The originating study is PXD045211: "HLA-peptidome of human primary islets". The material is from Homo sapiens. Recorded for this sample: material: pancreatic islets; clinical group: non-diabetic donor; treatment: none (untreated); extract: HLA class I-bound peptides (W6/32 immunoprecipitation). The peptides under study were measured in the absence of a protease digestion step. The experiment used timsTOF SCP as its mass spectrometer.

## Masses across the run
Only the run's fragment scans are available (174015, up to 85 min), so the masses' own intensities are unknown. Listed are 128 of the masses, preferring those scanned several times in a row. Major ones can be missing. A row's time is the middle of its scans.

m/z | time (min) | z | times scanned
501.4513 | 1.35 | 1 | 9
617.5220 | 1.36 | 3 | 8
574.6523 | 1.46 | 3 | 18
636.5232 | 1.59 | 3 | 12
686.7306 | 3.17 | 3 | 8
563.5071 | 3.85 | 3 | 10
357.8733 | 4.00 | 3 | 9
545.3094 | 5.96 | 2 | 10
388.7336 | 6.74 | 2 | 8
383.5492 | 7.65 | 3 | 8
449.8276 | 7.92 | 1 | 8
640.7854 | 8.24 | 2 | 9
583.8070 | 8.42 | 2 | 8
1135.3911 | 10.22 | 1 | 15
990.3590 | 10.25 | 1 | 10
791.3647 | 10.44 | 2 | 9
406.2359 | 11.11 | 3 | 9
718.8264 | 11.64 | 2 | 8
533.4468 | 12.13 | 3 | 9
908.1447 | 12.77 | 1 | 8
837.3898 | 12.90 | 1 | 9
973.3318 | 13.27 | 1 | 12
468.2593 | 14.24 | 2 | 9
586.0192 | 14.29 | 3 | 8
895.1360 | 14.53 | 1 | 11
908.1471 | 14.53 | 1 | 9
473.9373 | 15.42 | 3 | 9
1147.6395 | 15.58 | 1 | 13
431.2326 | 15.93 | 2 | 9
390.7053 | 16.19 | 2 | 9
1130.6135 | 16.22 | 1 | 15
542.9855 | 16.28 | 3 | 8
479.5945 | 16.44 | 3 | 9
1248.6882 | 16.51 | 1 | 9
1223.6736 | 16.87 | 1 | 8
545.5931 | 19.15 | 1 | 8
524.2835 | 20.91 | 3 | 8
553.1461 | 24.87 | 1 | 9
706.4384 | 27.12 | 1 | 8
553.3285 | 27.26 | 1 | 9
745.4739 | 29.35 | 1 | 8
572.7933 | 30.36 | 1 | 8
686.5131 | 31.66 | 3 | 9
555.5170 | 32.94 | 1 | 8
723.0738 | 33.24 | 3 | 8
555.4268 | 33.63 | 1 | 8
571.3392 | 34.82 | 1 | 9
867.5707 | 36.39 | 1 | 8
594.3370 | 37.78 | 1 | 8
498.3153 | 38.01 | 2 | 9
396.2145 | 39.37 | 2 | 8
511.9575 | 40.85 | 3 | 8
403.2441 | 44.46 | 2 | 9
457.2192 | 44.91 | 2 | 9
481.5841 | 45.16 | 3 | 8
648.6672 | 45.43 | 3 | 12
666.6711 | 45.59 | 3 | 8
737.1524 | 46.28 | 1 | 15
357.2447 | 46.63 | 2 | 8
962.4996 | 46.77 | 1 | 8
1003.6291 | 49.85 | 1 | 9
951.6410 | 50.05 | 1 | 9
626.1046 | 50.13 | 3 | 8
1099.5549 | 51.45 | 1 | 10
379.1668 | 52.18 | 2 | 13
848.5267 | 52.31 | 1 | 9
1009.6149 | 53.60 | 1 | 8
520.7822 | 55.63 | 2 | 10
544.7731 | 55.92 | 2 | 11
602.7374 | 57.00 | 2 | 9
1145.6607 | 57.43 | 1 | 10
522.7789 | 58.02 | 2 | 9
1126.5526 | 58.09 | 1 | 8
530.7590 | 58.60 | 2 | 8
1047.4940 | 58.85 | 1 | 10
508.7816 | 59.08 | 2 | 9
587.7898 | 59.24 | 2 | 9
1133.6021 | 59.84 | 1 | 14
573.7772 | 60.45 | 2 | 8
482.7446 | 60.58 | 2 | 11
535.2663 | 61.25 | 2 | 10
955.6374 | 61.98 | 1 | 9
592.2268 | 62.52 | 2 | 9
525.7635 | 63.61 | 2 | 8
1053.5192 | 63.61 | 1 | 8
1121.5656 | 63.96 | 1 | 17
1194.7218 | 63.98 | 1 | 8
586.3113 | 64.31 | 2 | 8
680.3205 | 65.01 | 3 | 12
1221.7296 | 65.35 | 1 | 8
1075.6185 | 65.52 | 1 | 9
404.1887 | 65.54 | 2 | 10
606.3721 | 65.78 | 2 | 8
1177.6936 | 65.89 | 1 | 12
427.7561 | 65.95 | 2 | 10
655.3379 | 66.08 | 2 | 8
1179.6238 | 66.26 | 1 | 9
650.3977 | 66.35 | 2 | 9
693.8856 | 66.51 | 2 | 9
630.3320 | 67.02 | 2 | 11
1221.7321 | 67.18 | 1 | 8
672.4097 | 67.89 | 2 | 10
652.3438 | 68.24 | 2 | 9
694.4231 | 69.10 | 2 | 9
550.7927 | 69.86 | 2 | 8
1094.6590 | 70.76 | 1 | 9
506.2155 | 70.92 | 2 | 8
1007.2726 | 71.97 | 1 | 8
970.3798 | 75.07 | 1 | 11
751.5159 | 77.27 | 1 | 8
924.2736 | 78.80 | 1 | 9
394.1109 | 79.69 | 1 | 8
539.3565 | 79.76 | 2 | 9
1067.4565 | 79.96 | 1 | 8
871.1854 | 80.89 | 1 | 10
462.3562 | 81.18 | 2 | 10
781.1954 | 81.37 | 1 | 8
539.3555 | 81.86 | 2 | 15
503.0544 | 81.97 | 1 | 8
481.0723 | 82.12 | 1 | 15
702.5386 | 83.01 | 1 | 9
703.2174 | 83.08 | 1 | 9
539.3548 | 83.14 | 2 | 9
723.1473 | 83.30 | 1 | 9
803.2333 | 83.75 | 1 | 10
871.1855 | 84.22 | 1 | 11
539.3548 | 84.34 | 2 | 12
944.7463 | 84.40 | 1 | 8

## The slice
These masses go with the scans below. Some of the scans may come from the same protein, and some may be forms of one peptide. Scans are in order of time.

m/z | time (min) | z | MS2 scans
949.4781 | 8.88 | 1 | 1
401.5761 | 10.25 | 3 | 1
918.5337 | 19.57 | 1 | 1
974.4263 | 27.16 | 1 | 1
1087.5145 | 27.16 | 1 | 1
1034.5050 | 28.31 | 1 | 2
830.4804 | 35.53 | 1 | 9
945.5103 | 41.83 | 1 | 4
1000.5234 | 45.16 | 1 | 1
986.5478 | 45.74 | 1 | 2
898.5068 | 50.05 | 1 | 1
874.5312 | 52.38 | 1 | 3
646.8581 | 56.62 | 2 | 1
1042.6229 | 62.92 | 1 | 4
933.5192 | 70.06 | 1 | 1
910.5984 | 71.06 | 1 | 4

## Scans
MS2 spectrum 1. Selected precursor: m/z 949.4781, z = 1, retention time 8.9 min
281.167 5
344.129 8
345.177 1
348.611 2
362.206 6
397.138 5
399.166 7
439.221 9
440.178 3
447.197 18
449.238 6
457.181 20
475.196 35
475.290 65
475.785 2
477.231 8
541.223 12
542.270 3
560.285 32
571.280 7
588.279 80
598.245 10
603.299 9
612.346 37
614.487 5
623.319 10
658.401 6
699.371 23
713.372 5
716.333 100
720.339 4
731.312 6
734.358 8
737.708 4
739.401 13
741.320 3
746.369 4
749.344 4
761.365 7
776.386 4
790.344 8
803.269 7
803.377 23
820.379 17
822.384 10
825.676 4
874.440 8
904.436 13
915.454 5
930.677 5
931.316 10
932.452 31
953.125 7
Peak identities:
| m/z | ion |
|---|---|
| 362.206 | y3 +QSK |
| 475.290 | y4 +I |
| 612.346 | y5 +H |
| 699.371 | y6 +S |
| 475.196 | b4 |
| 588.279 | b5 +I |
| 716.333 | b6 +Q |
| 803.377 | b7 +S |
| 457.181 | b4-H2O |
| 447.197 | a4 |
| 560.285 | a5 |
| 932.452 | p-NH3 |
Top candidate: SYSHIQSK - 99%

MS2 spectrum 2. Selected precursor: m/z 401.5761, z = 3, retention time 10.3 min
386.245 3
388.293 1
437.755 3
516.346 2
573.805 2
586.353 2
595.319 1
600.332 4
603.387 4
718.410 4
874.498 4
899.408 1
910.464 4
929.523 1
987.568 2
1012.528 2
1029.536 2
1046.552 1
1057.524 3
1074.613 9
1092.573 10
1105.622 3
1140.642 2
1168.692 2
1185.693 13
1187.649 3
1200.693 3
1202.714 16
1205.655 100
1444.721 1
Peak identities:
| m/z | ion |
|---|---|
| 388.293 | y3 +IKK |
| 516.346 | y4 +Q |
| 603.387 | y5 +S |
| 718.410 | y6 +D |
| 874.498 | y8 +GV |
| 437.755 | y8++ |
| 987.568 | y9 +L |
| 1074.613 | y10 +S |
| 386.245 | b4 |
| 600.332 | b6 +VD |
| 586.353 | y5-NH3 |
| 1202.714 | p |
Top candidate: KSLGVDSQIKK - 99%

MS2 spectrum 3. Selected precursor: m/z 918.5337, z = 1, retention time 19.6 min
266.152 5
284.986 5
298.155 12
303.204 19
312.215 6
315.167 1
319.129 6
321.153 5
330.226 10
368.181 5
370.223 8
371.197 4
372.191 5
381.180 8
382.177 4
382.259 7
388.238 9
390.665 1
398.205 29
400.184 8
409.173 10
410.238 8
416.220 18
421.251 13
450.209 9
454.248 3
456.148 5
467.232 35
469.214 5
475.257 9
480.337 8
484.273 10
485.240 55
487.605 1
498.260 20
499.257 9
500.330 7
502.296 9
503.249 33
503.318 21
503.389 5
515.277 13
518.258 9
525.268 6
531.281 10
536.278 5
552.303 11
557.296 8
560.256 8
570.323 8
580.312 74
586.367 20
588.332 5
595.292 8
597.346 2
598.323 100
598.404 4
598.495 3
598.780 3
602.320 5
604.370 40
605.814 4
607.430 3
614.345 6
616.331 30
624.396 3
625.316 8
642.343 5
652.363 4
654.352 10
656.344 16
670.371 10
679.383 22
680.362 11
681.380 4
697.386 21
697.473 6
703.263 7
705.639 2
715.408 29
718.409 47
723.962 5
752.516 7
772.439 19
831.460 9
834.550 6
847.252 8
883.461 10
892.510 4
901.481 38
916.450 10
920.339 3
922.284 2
Peak identities:
| m/z | ion |
|---|---|
| 303.204 | y3 +VGK |
| 503.318 | y5 +SL |
| 604.370 | y6 +T |
| 718.409 | y7 +N |
| 315.167 | b3 +TVN |
| 416.220 | b4 +T |
| 503.249 | b5 +S |
| 616.331 | b6 +L |
| 715.408 | b7 +V |
| 772.439 | b8 +G |
| 586.367 | y6-H2O |
| 398.205 | b4-H2O |
| 485.240 | b5-H2O |
| 598.323 | b6-H2O |
| 697.386 | b7-H2O |
| 475.257 | a5 |
| 588.332 | a6 |
| 901.481 | p-NH3 |
Top candidate: TVNTSLVGK - 99%

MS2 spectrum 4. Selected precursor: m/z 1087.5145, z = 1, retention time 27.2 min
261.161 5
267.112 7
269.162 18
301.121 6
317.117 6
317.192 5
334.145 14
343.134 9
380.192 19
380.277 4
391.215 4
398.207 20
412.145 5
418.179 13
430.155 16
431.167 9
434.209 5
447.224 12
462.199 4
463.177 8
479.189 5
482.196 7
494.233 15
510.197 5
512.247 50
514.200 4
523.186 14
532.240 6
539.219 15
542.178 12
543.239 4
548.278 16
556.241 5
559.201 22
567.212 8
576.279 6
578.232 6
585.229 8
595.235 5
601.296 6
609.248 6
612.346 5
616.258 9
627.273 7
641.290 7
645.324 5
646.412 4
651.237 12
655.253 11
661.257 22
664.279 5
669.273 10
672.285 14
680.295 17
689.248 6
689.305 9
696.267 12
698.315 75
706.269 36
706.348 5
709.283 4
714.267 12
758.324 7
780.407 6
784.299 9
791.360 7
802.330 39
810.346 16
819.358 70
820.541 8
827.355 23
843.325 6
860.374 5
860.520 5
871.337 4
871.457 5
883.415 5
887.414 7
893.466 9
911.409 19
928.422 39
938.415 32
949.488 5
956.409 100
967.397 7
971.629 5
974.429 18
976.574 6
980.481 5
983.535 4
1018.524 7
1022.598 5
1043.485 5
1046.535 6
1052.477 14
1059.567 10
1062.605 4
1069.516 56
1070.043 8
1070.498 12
Peak identities:
| m/z | ion |
|---|---|
| 269.162 | y2 +HL |
| 398.207 | y3 +E |
| 512.247 | y4 +N |
| 641.290 | y5 +E |
| 698.315 | y6 +G |
| 827.355 | y7 +E |
| 974.429 | y8 +F |
| 261.161 | b2 +LF |
| 447.224 | b4 +EG |
| 576.279 | b5 +E |
| 819.358 | b7 +NE |
| 956.409 | b8 +H |
| 380.192 | y3-H2O |
| 494.233 | y4-H2O |
| 680.295 | y6-H2O |
| 810.346 | y7-NH3 |
| 802.330 | b7-NH3 |
| 938.415 | b8-H2O |
| 548.278 | a5 |
| 791.360 | a7 |
| 928.422 | a8 |
| 1069.516 | p-H2O |
| 1070.498 | p-NH3 |
| 267.112 | EH internal |
| 301.121 | GEN internal |
| 334.145 | FEG internal |
| 430.155 | EGEN internal |
| 463.177 | FEGE internal |
| 510.197 | ENEH internal |
Top candidate: LFEGENEHL - 99%

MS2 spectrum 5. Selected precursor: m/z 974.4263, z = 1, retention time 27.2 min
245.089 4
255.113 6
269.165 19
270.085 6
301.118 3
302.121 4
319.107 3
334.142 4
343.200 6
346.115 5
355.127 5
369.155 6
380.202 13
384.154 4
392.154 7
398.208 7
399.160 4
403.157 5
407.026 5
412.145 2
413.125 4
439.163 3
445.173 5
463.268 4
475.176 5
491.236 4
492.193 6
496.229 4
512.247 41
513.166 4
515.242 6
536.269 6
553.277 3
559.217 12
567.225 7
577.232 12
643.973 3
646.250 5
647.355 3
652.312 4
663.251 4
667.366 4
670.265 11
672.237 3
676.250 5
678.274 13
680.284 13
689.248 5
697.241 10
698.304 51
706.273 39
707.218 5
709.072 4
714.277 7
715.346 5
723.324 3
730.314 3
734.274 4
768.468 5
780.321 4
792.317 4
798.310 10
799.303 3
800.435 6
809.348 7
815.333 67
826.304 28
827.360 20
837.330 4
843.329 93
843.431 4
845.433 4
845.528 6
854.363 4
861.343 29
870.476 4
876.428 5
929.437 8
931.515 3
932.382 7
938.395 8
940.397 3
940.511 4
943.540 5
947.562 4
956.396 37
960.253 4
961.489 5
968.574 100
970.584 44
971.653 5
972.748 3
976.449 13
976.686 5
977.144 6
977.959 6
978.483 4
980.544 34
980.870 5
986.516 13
Compared with scan 4, this peptide measures about 113.09 Da lighter. The peaks in common include that scan's y2, y3, y4, y6 and y7. Shifted by that mass: that scan's b4 to 334.142 (b3 here), b7 to 706.273 (b6 here), b8 to 843.329 (b7 here).
Peak identities:
| m/z | ion |
|---|---|
| 269.165 | y2 +HL |
| 398.208 | y3 +E |
| 512.247 | y4 +N |
| 698.304 | y6 +GE |
| 827.360 | y7 +E |
| 334.142 | b3 +FEG |
| 577.232 | b5 +EN |
| 706.273 | b6 +E |
| 843.329 | b7 +H |
| 380.202 | y3-H2O |
| 809.348 | y7-H2O |
| 445.173 | b4-H2O |
| 559.217 | b5-H2O |
| 689.248 | b6-NH3 |
| 826.304 | b7-NH3 |
| 678.274 | a6 |
| 815.333 | a7 |
| 956.396 | p-H2O |
| 301.118 | GEN internal |
Top candidate: FEGENEHL - 99%

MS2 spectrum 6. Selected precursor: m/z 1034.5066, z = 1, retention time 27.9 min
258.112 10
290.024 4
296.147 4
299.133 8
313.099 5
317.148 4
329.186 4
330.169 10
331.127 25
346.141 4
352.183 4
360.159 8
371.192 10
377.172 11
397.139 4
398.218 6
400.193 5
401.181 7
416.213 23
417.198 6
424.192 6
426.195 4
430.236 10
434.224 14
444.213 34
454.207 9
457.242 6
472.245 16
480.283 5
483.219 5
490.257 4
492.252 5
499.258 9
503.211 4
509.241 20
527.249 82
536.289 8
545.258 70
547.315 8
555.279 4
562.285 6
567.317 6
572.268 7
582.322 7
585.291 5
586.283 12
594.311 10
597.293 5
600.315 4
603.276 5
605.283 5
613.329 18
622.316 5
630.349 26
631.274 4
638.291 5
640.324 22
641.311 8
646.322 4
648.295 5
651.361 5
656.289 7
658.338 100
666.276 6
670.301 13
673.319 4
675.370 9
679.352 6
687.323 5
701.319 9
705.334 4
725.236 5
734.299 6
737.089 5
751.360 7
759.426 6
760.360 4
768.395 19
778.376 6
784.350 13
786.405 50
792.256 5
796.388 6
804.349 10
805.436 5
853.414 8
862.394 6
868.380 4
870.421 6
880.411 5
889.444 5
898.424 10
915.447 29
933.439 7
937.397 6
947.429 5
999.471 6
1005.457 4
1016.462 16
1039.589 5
Peak identities:
| m/z | ion |
|---|---|
| 377.172 | y3 +QET |
| 490.257 | y4 +I |
| 705.334 | y6 +SQ |
| 933.439 | y8 +LD |
| 330.169 | b3 +TLD |
| 417.198 | b4 +S |
| 545.258 | b5 +Q |
| 658.338 | b6 +I |
| 786.405 | b7 +Q |
| 915.447 | b8 +E |
| 472.245 | y4-H2O |
| 600.315 | y5-H2O |
| 687.323 | y6-H2O |
| 527.249 | b5-H2O |
| 640.324 | b6-H2O |
| 641.311 | b6-NH3 |
| 768.395 | b7-H2O |
| 898.424 | b8-NH3 |
| 630.349 | a6 |
| 1016.462 | p-H2O |
| 258.112 | QE internal |
| 329.186 | SQI internal |
| 331.127 | DSQ internal |
| 371.192 | IQE internal |
| 444.213 | LDSQ internal |
| 457.242 | SQIQ internal |
| 499.258 | QIQE internal |
Top candidate: TLDSQIQET - 99%

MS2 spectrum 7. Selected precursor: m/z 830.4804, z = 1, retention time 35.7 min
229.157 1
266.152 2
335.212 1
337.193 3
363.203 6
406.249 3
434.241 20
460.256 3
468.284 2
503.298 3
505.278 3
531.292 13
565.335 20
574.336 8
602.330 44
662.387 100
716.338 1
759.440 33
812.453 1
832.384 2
Peak identities:
| m/z | ion |
|---|---|
| 229.157 | y2 +PL |
| 468.284 | y5 +PAA |
| 565.335 | y6 +P |
| 662.387 | y7 +P |
| 759.440 | y8 +P |
| 266.152 | b3 +APP |
| 363.203 | b4 +P |
| 460.256 | b5 +P |
| 531.292 | b6 +A |
| 602.330 | b7 +A |
| 335.212 | a4 |
| 503.298 | a6 |
| 574.336 | a7 |
| 337.193 | PPAA internal |
| 434.241 | PPPAA internal |
Top candidate: APPPPAAPL - 99%

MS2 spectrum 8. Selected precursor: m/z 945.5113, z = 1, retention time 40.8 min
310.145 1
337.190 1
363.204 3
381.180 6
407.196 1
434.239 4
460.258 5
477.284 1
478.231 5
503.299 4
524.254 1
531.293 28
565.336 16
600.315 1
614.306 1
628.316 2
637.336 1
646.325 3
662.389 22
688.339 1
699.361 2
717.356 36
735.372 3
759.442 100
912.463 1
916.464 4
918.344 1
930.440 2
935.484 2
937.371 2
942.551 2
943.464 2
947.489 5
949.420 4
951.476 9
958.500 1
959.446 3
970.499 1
Relative to scan 7, the neutral mass is about 115.03 Da heavier. Shared peaks include that scan's y6, y7 and y8. Shifted by that mass: scan 7's b3 to 381.180 (b4 here), b4 to 478.231 (b5 here), b6 to 646.325 (b7 here), b7 to 717.356 (b8 here).
Peak identities:
| m/z | ion |
|---|---|
| 565.336 | y6 |
| 662.389 | y7 +P |
| 759.442 | y8 +P |
| 381.180 | b4 |
| 478.231 | b5 +P |
| 646.325 | b7 +PA |
| 717.356 | b8 +A |
| 628.316 | b7-H2O |
| 337.190 | PPAA internal |
| 363.204 | APPP internal |
| 434.239 | PPPAA internal |
| 460.258 | PPPPA internal |
| 531.293 | PPPPAA internal |
Top candidate: DAPPPPAAPL - 99%

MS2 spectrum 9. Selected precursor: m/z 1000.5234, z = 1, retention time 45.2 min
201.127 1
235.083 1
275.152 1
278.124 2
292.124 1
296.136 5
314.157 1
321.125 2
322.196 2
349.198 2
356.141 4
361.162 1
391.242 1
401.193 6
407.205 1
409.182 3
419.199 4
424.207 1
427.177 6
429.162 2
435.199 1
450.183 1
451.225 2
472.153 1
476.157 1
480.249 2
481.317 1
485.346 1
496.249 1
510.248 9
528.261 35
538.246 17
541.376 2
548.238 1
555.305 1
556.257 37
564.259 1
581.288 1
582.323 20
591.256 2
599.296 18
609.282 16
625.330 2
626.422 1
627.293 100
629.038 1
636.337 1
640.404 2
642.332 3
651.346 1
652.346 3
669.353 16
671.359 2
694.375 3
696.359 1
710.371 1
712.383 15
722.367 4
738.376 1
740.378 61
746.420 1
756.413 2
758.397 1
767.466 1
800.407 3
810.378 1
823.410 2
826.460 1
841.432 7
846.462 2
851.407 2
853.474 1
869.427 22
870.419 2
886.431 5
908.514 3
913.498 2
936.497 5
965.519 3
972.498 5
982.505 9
Peak identities:
| m/z | ion |
|---|---|
| 582.323 | y5 |
| 669.353 | y6 +S |
| 800.407 | y7 +M |
| 913.498 | y8 +L |
| 201.127 | b2 +SL |
| 419.199 | b4 +MS |
| 556.257 | b5 +H |
| 627.293 | b6 +A |
| 740.378 | b7 +I |
| 869.427 | b8 +E |
| 651.346 | y6-H2O |
| 401.193 | b4-H2O |
| 538.246 | b5-H2O |
| 609.282 | b6-H2O |
| 722.367 | b7-H2O |
| 851.407 | b8-H2O |
| 528.261 | a5 |
| 599.296 | a6 |
| 712.383 | a7 |
| 841.432 | a8 |
| 982.505 | p-H2O |
| 278.124 | SHA-H2O internal |
| 296.136 | SHA internal |
| 356.141 | MSH internal |
| 427.177 | MSHA internal |
| 870.419 | b8 iso1 |
Top candidate: SLMSHAIEL - 99%

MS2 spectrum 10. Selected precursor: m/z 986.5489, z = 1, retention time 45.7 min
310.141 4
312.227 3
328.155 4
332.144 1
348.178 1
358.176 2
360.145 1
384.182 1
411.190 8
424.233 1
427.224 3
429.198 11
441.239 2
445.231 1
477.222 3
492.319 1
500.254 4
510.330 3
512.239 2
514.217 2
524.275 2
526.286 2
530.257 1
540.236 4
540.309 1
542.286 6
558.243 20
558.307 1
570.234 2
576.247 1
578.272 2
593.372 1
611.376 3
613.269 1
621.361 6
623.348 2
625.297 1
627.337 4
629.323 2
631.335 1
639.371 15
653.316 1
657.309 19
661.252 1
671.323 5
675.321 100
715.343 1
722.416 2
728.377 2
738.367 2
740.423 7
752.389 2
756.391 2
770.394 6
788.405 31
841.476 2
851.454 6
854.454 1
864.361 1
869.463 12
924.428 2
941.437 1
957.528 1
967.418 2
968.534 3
Peak identities:
| m/z | ion |
|---|---|
| 348.178 | y3 +TEV |
| 477.222 | y4 +E |
| 578.272 | y5 +T |
| 675.321 | y6 +P |
| 788.405 | y7 +L |
| 312.227 | b3 +VVL |
| 510.330 | b5 +PT |
| 639.371 | b6 +E |
| 740.423 | b7 +T |
| 869.463 | b8 +E |
| 657.309 | y6-H2O |
| 770.394 | y7-H2O |
| 492.319 | b5-H2O |
| 621.361 | b6-H2O |
| 722.416 | b7-H2O |
| 851.454 | b8-H2O |
| 611.376 | a6 |
| 841.476 | a8 |
| 968.534 | p-H2O |
| 310.141 | PTE-H2O internal |
| 328.155 | PTE internal |
| 332.144 | TET internal |
| 360.145 | ETE internal |
| 429.198 | PTET internal |
| 441.239 | LPTE internal |
| 558.243 | PTETE internal |
Top candidate: VVLPTETEV - 99%

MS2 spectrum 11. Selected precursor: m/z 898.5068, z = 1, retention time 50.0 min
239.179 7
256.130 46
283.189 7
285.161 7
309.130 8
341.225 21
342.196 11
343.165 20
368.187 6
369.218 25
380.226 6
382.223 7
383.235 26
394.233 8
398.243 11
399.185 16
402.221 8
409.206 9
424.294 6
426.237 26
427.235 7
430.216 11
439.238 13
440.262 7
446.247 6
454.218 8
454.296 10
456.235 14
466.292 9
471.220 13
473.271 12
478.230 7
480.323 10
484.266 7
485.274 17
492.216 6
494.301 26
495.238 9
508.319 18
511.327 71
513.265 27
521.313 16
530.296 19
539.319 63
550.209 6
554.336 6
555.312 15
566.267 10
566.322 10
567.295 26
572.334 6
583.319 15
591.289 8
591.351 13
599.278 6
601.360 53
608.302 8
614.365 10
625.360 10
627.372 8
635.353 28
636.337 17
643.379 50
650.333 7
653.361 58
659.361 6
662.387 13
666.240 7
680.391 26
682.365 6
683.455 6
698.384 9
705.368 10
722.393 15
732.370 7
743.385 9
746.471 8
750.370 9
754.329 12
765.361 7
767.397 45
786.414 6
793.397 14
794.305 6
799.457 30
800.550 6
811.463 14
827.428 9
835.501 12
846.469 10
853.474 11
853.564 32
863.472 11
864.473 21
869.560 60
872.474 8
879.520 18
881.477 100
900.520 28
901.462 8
Peak identities:
| m/z | ion |
|---|---|
| 473.271 | y4 |
| 530.296 | y5 +G |
| 643.379 | y6 +I |
| 811.463 | y8 +PA |
| 256.130 | b3 +SPA |
| 369.218 | b4 +I |
| 426.237 | b5 +G |
| 539.319 | b6 +L |
| 653.361 | b7 +N |
| 767.397 | b8 +N |
| 513.265 | y5-NH3 |
| 521.313 | b6-H2O |
| 635.353 | b7-H2O |
| 636.337 | b7-NH3 |
| 750.370 | b8-NH3 |
| 398.243 | a5 |
| 511.327 | a6 |
| 625.360 | a7 |
| 881.477 | p-NH3 |
| 285.161 | GLN internal |
| 566.322 | PAIGLN internal |
| 427.235 | b5 iso1 |
Top candidate: SPAIGLNNL - 99%

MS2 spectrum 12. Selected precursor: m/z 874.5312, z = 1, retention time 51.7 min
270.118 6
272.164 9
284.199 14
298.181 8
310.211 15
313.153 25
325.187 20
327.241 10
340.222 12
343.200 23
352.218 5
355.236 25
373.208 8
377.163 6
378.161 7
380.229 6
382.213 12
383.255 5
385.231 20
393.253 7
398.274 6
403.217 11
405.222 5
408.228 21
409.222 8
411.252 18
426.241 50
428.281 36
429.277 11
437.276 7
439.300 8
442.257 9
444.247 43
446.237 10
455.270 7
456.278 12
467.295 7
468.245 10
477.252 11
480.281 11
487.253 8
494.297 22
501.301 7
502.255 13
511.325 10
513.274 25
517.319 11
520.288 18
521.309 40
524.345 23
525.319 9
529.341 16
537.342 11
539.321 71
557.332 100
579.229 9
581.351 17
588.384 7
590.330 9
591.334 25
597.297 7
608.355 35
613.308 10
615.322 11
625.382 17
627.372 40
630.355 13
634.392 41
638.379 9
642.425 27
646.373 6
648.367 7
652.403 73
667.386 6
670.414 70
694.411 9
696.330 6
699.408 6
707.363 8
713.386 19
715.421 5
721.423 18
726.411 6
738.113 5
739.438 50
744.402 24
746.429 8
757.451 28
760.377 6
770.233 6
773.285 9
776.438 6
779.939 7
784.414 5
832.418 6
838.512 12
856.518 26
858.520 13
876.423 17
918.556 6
Peak identities:
| m/z | ion |
|---|---|
| 520.288 | y5 |
| 591.334 | y6 +A |
| 648.367 | y7 +G |
| 284.199 | b3 +ILG |
| 355.236 | b4 +A |
| 456.278 | b5 +T |
| 557.332 | b6 +T |
| 670.414 | b7 +L |
| 757.451 | b8 +S |
| 630.355 | y7-H2O |
| 539.321 | b6-H2O |
| 652.403 | b7-H2O |
| 739.438 | b8-H2O |
| 327.241 | a4 |
| 529.341 | a6 |
| 642.425 | a7 |
| 856.518 | p-H2O |
| 343.200 | LGAT internal |
| 403.217 | TTLS internal |
Top candidate: ILGATTLSV - 99%

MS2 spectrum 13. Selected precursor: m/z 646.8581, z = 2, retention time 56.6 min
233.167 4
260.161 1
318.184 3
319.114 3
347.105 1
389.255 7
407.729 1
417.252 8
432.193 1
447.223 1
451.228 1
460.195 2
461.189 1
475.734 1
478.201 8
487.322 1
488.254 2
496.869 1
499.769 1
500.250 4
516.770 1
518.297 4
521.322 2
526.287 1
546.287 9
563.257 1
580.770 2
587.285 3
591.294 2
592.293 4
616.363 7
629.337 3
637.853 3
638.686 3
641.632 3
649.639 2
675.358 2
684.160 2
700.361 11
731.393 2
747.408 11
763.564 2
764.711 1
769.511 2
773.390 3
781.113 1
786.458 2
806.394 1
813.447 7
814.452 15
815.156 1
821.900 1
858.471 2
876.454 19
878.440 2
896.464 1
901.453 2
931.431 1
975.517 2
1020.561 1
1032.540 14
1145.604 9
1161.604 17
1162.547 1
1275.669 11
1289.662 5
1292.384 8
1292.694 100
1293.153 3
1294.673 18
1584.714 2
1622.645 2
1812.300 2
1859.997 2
Peak identities:
| m/z | ion |
|---|---|
| 260.161 | y2 +QL |
| 487.322 | y4 +KV |
| 616.363 | y5 +E |
| 747.408 | y6 +M |
| 876.454 | y7 +E |
| 975.517 | y8 +V |
| 488.254 | y8++ |
| 1032.540 | y9 +G |
| 516.770 | y9++ |
| 1145.604 | y10 +L |
| 318.184 | b3 +FLG |
| 417.252 | b4 +V |
| 546.287 | b5 +E |
| 806.394 | b7 +ME |
| 1161.604 | b10 +KVQ |
| 233.167 | a2 |
| 389.255 | a4 |
| 518.297 | a5 |
| 637.853 | p-H2O++ |
| 1292.694 | p |
Top candidate: FLGVEMEKVQL - 99%

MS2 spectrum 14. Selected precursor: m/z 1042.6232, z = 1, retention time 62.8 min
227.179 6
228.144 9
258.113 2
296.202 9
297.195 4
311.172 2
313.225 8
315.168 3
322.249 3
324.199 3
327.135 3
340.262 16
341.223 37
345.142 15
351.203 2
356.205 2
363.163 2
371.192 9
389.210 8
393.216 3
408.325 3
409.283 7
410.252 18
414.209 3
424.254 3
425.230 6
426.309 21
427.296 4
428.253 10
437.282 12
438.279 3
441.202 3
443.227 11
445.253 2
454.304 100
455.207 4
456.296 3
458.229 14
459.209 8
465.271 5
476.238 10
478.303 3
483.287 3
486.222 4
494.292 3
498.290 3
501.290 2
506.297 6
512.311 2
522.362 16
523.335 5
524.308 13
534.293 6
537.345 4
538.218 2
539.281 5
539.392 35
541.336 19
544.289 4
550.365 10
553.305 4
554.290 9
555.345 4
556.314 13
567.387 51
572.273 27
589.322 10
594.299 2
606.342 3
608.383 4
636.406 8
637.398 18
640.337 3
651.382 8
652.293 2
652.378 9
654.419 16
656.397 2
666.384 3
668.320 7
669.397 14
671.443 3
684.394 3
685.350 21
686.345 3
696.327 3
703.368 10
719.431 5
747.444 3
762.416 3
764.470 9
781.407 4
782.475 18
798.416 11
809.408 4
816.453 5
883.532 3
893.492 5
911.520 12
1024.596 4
Peak identities:
| m/z | ion |
|---|---|
| 389.210 | y3 +QEL |
| 476.238 | y4 +S |
| 589.322 | y5 +I |
| 703.368 | y6 +N |
| 816.453 | y7 +I |
| 227.179 | b2 +IL |
| 340.262 | b3 +I |
| 454.304 | b4 +N |
| 567.387 | b5 +I |
| 654.419 | b6 +S |
| 782.475 | b7 +Q |
| 911.520 | b8 +E |
| 371.192 | y3-H2O |
| 458.229 | y4-H2O |
| 459.209 | y4-NH3 |
| 685.350 | y6-H2O |
| 686.345 | y6-NH3 |
| 437.282 | b4-NH3 |
| 550.365 | b5-NH3 |
| 636.406 | b6-H2O |
| 637.398 | b6-NH3 |
| 764.470 | b7-H2O |
| 426.309 | a4 |
| 539.392 | a5 |
| 883.532 | a8 |
| 1024.596 | p-H2O |
| 258.113 | QE internal |
| 315.168 | NIS internal |
| 327.135 | SQE-H2O internal |
| 341.223 | LIN internal |
| 345.142 | SQE internal |
| 428.253 | INIS internal |
| 443.227 | NISQ internal |
| 438.279 | b4-NH3 iso1 |
Top candidate: ILINISQEL - 99%

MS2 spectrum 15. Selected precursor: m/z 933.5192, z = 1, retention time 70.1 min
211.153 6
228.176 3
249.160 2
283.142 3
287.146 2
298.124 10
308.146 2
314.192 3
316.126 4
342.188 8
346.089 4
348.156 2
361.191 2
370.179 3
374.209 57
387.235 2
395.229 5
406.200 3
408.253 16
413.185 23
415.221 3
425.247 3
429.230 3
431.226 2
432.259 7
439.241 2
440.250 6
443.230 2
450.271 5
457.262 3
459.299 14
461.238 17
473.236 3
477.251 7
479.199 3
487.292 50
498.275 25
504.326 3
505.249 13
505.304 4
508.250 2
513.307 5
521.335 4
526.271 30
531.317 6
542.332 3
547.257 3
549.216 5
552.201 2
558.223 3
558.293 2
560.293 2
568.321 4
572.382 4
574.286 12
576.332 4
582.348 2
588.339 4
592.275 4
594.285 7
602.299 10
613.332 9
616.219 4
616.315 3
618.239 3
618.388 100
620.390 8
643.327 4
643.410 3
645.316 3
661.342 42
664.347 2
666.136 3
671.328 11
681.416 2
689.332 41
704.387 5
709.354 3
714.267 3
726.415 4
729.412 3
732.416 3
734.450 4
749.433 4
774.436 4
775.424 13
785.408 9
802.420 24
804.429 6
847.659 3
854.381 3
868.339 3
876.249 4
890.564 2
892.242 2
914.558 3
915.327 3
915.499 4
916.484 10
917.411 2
Peak identities:
| m/z | ion |
|---|---|
| 408.253 | y3 +YIL |
| 521.335 | y4 +L |
| 618.388 | y5 +P |
| 749.433 | y6 +M |
| 316.126 | b3 +SPM |
| 413.185 | b4 +P |
| 526.271 | b5 +L |
| 689.332 | b6 +Y |
| 802.420 | b7 +I |
| 508.250 | b5-H2O |
| 671.328 | b6-H2O |
| 498.275 | a5 |
| 661.342 | a6 |
| 915.499 | p-H2O |
| 916.484 | p-NH3 |
| 342.188 | MPL internal |
| 374.209 | PLY internal |
| 439.241 | PMPL internal |
| 487.292 | PLYI internal |
| 505.249 | MPLY internal |
| 602.299 | PMPLY internal |
Top candidate: SPMPLYIL - 99%

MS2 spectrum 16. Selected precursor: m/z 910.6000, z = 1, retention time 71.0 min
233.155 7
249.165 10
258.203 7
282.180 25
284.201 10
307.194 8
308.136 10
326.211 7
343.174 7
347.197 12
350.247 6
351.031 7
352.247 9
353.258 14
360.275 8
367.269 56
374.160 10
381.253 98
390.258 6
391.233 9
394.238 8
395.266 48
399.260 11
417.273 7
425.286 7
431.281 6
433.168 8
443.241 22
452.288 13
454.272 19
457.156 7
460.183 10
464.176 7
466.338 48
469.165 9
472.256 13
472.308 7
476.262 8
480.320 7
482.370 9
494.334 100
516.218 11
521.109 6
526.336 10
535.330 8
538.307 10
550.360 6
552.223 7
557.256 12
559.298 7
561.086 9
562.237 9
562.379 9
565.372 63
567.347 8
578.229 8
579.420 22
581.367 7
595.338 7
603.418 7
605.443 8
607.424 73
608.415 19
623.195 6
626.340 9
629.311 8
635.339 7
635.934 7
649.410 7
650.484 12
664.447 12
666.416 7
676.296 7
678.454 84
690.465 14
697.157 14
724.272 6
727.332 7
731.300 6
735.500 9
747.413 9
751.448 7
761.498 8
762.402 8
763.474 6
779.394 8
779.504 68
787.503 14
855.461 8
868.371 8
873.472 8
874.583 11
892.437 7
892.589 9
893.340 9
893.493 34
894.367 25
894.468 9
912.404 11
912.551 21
Peak identities:
| m/z | ion |
|---|---|
| 233.155 | y2 +TL |
| 417.273 | y4 +LA |
| 282.180 | b3 +LPA |
| 395.266 | b4 +L |
| 494.334 | b5 +V |
| 607.424 | b6 +L |
| 678.454 | b7 +A |
| 779.504 | b8 +T |
| 399.260 | y4-H2O |
| 761.498 | b8-H2O |
| 367.269 | a4 |
| 466.338 | a5 |
| 579.420 | a6 |
| 892.589 | p-H2O |
| 284.201 | ALV internal |
| 381.253 | PALV internal |
| 565.372 | PALVLA internal |
Top candidate: LPALVLATL - 90%

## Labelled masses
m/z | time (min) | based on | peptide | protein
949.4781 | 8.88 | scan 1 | SYSHIQSK | MAP4
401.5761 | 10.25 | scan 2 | KSLGVDSQIKK | PLAA
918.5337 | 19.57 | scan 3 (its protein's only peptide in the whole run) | TVNTSLVGK | CCDC66 (rests on one peptide)
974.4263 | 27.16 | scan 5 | FEGENEHL | IQGAP2
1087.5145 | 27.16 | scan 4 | LFEGENEHL | IQGAP2
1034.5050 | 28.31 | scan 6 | TLDSQIQET | MAP4
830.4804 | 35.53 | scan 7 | APPPPAAPL | SORT1
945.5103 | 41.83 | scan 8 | DAPPPPAAPL | SORT1
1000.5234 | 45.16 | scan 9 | SLMSHAIEL | PLAA
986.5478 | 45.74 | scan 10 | VVLPTETEV | MAP4
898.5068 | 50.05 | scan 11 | SPAIGLNNL | IQGAP2
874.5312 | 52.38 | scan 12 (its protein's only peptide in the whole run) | ILGATTLSV | ATRAID (rests on one peptide)
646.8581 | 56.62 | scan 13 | FLGVEMEKVQL | IQGAP2
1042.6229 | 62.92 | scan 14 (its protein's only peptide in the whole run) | ILINISQEL | PPARGC1A (rests on one peptide)
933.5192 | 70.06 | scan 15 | SPMPLYIL | PLAA
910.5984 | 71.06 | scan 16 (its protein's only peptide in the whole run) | LPALVLATL | CES1P1 (rests on one peptide)

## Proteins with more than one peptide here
- Scans 1, 6 and 10: 3 peptides of Microtubule-associated protein 4 (MAP4, P27816). These scans cover residues 334-342, 1000-1007 and 1142-1150 of its 1152 residues.
- Scans 2, 9 and 15: 3 peptides of Phospholipase A-2-activating protein (PLAA, Q9Y263). These scans cover residues 101-108, 682-690 and 764-774 of its 795 residues.
- Scans 4, 5, 11 and 13: 4 peptides of Ras GTPase-activating-like protein IQGAP2 (IQGAP2, Q13576). These scans cover residues 396-404, 1153-1161 and 1525-1535 of its 1575 residues.
- Scans 7 and 8: 2 peptides of Sortilin (SORT1, Q99523). These scans cover residues 38-47 of its 831 residues.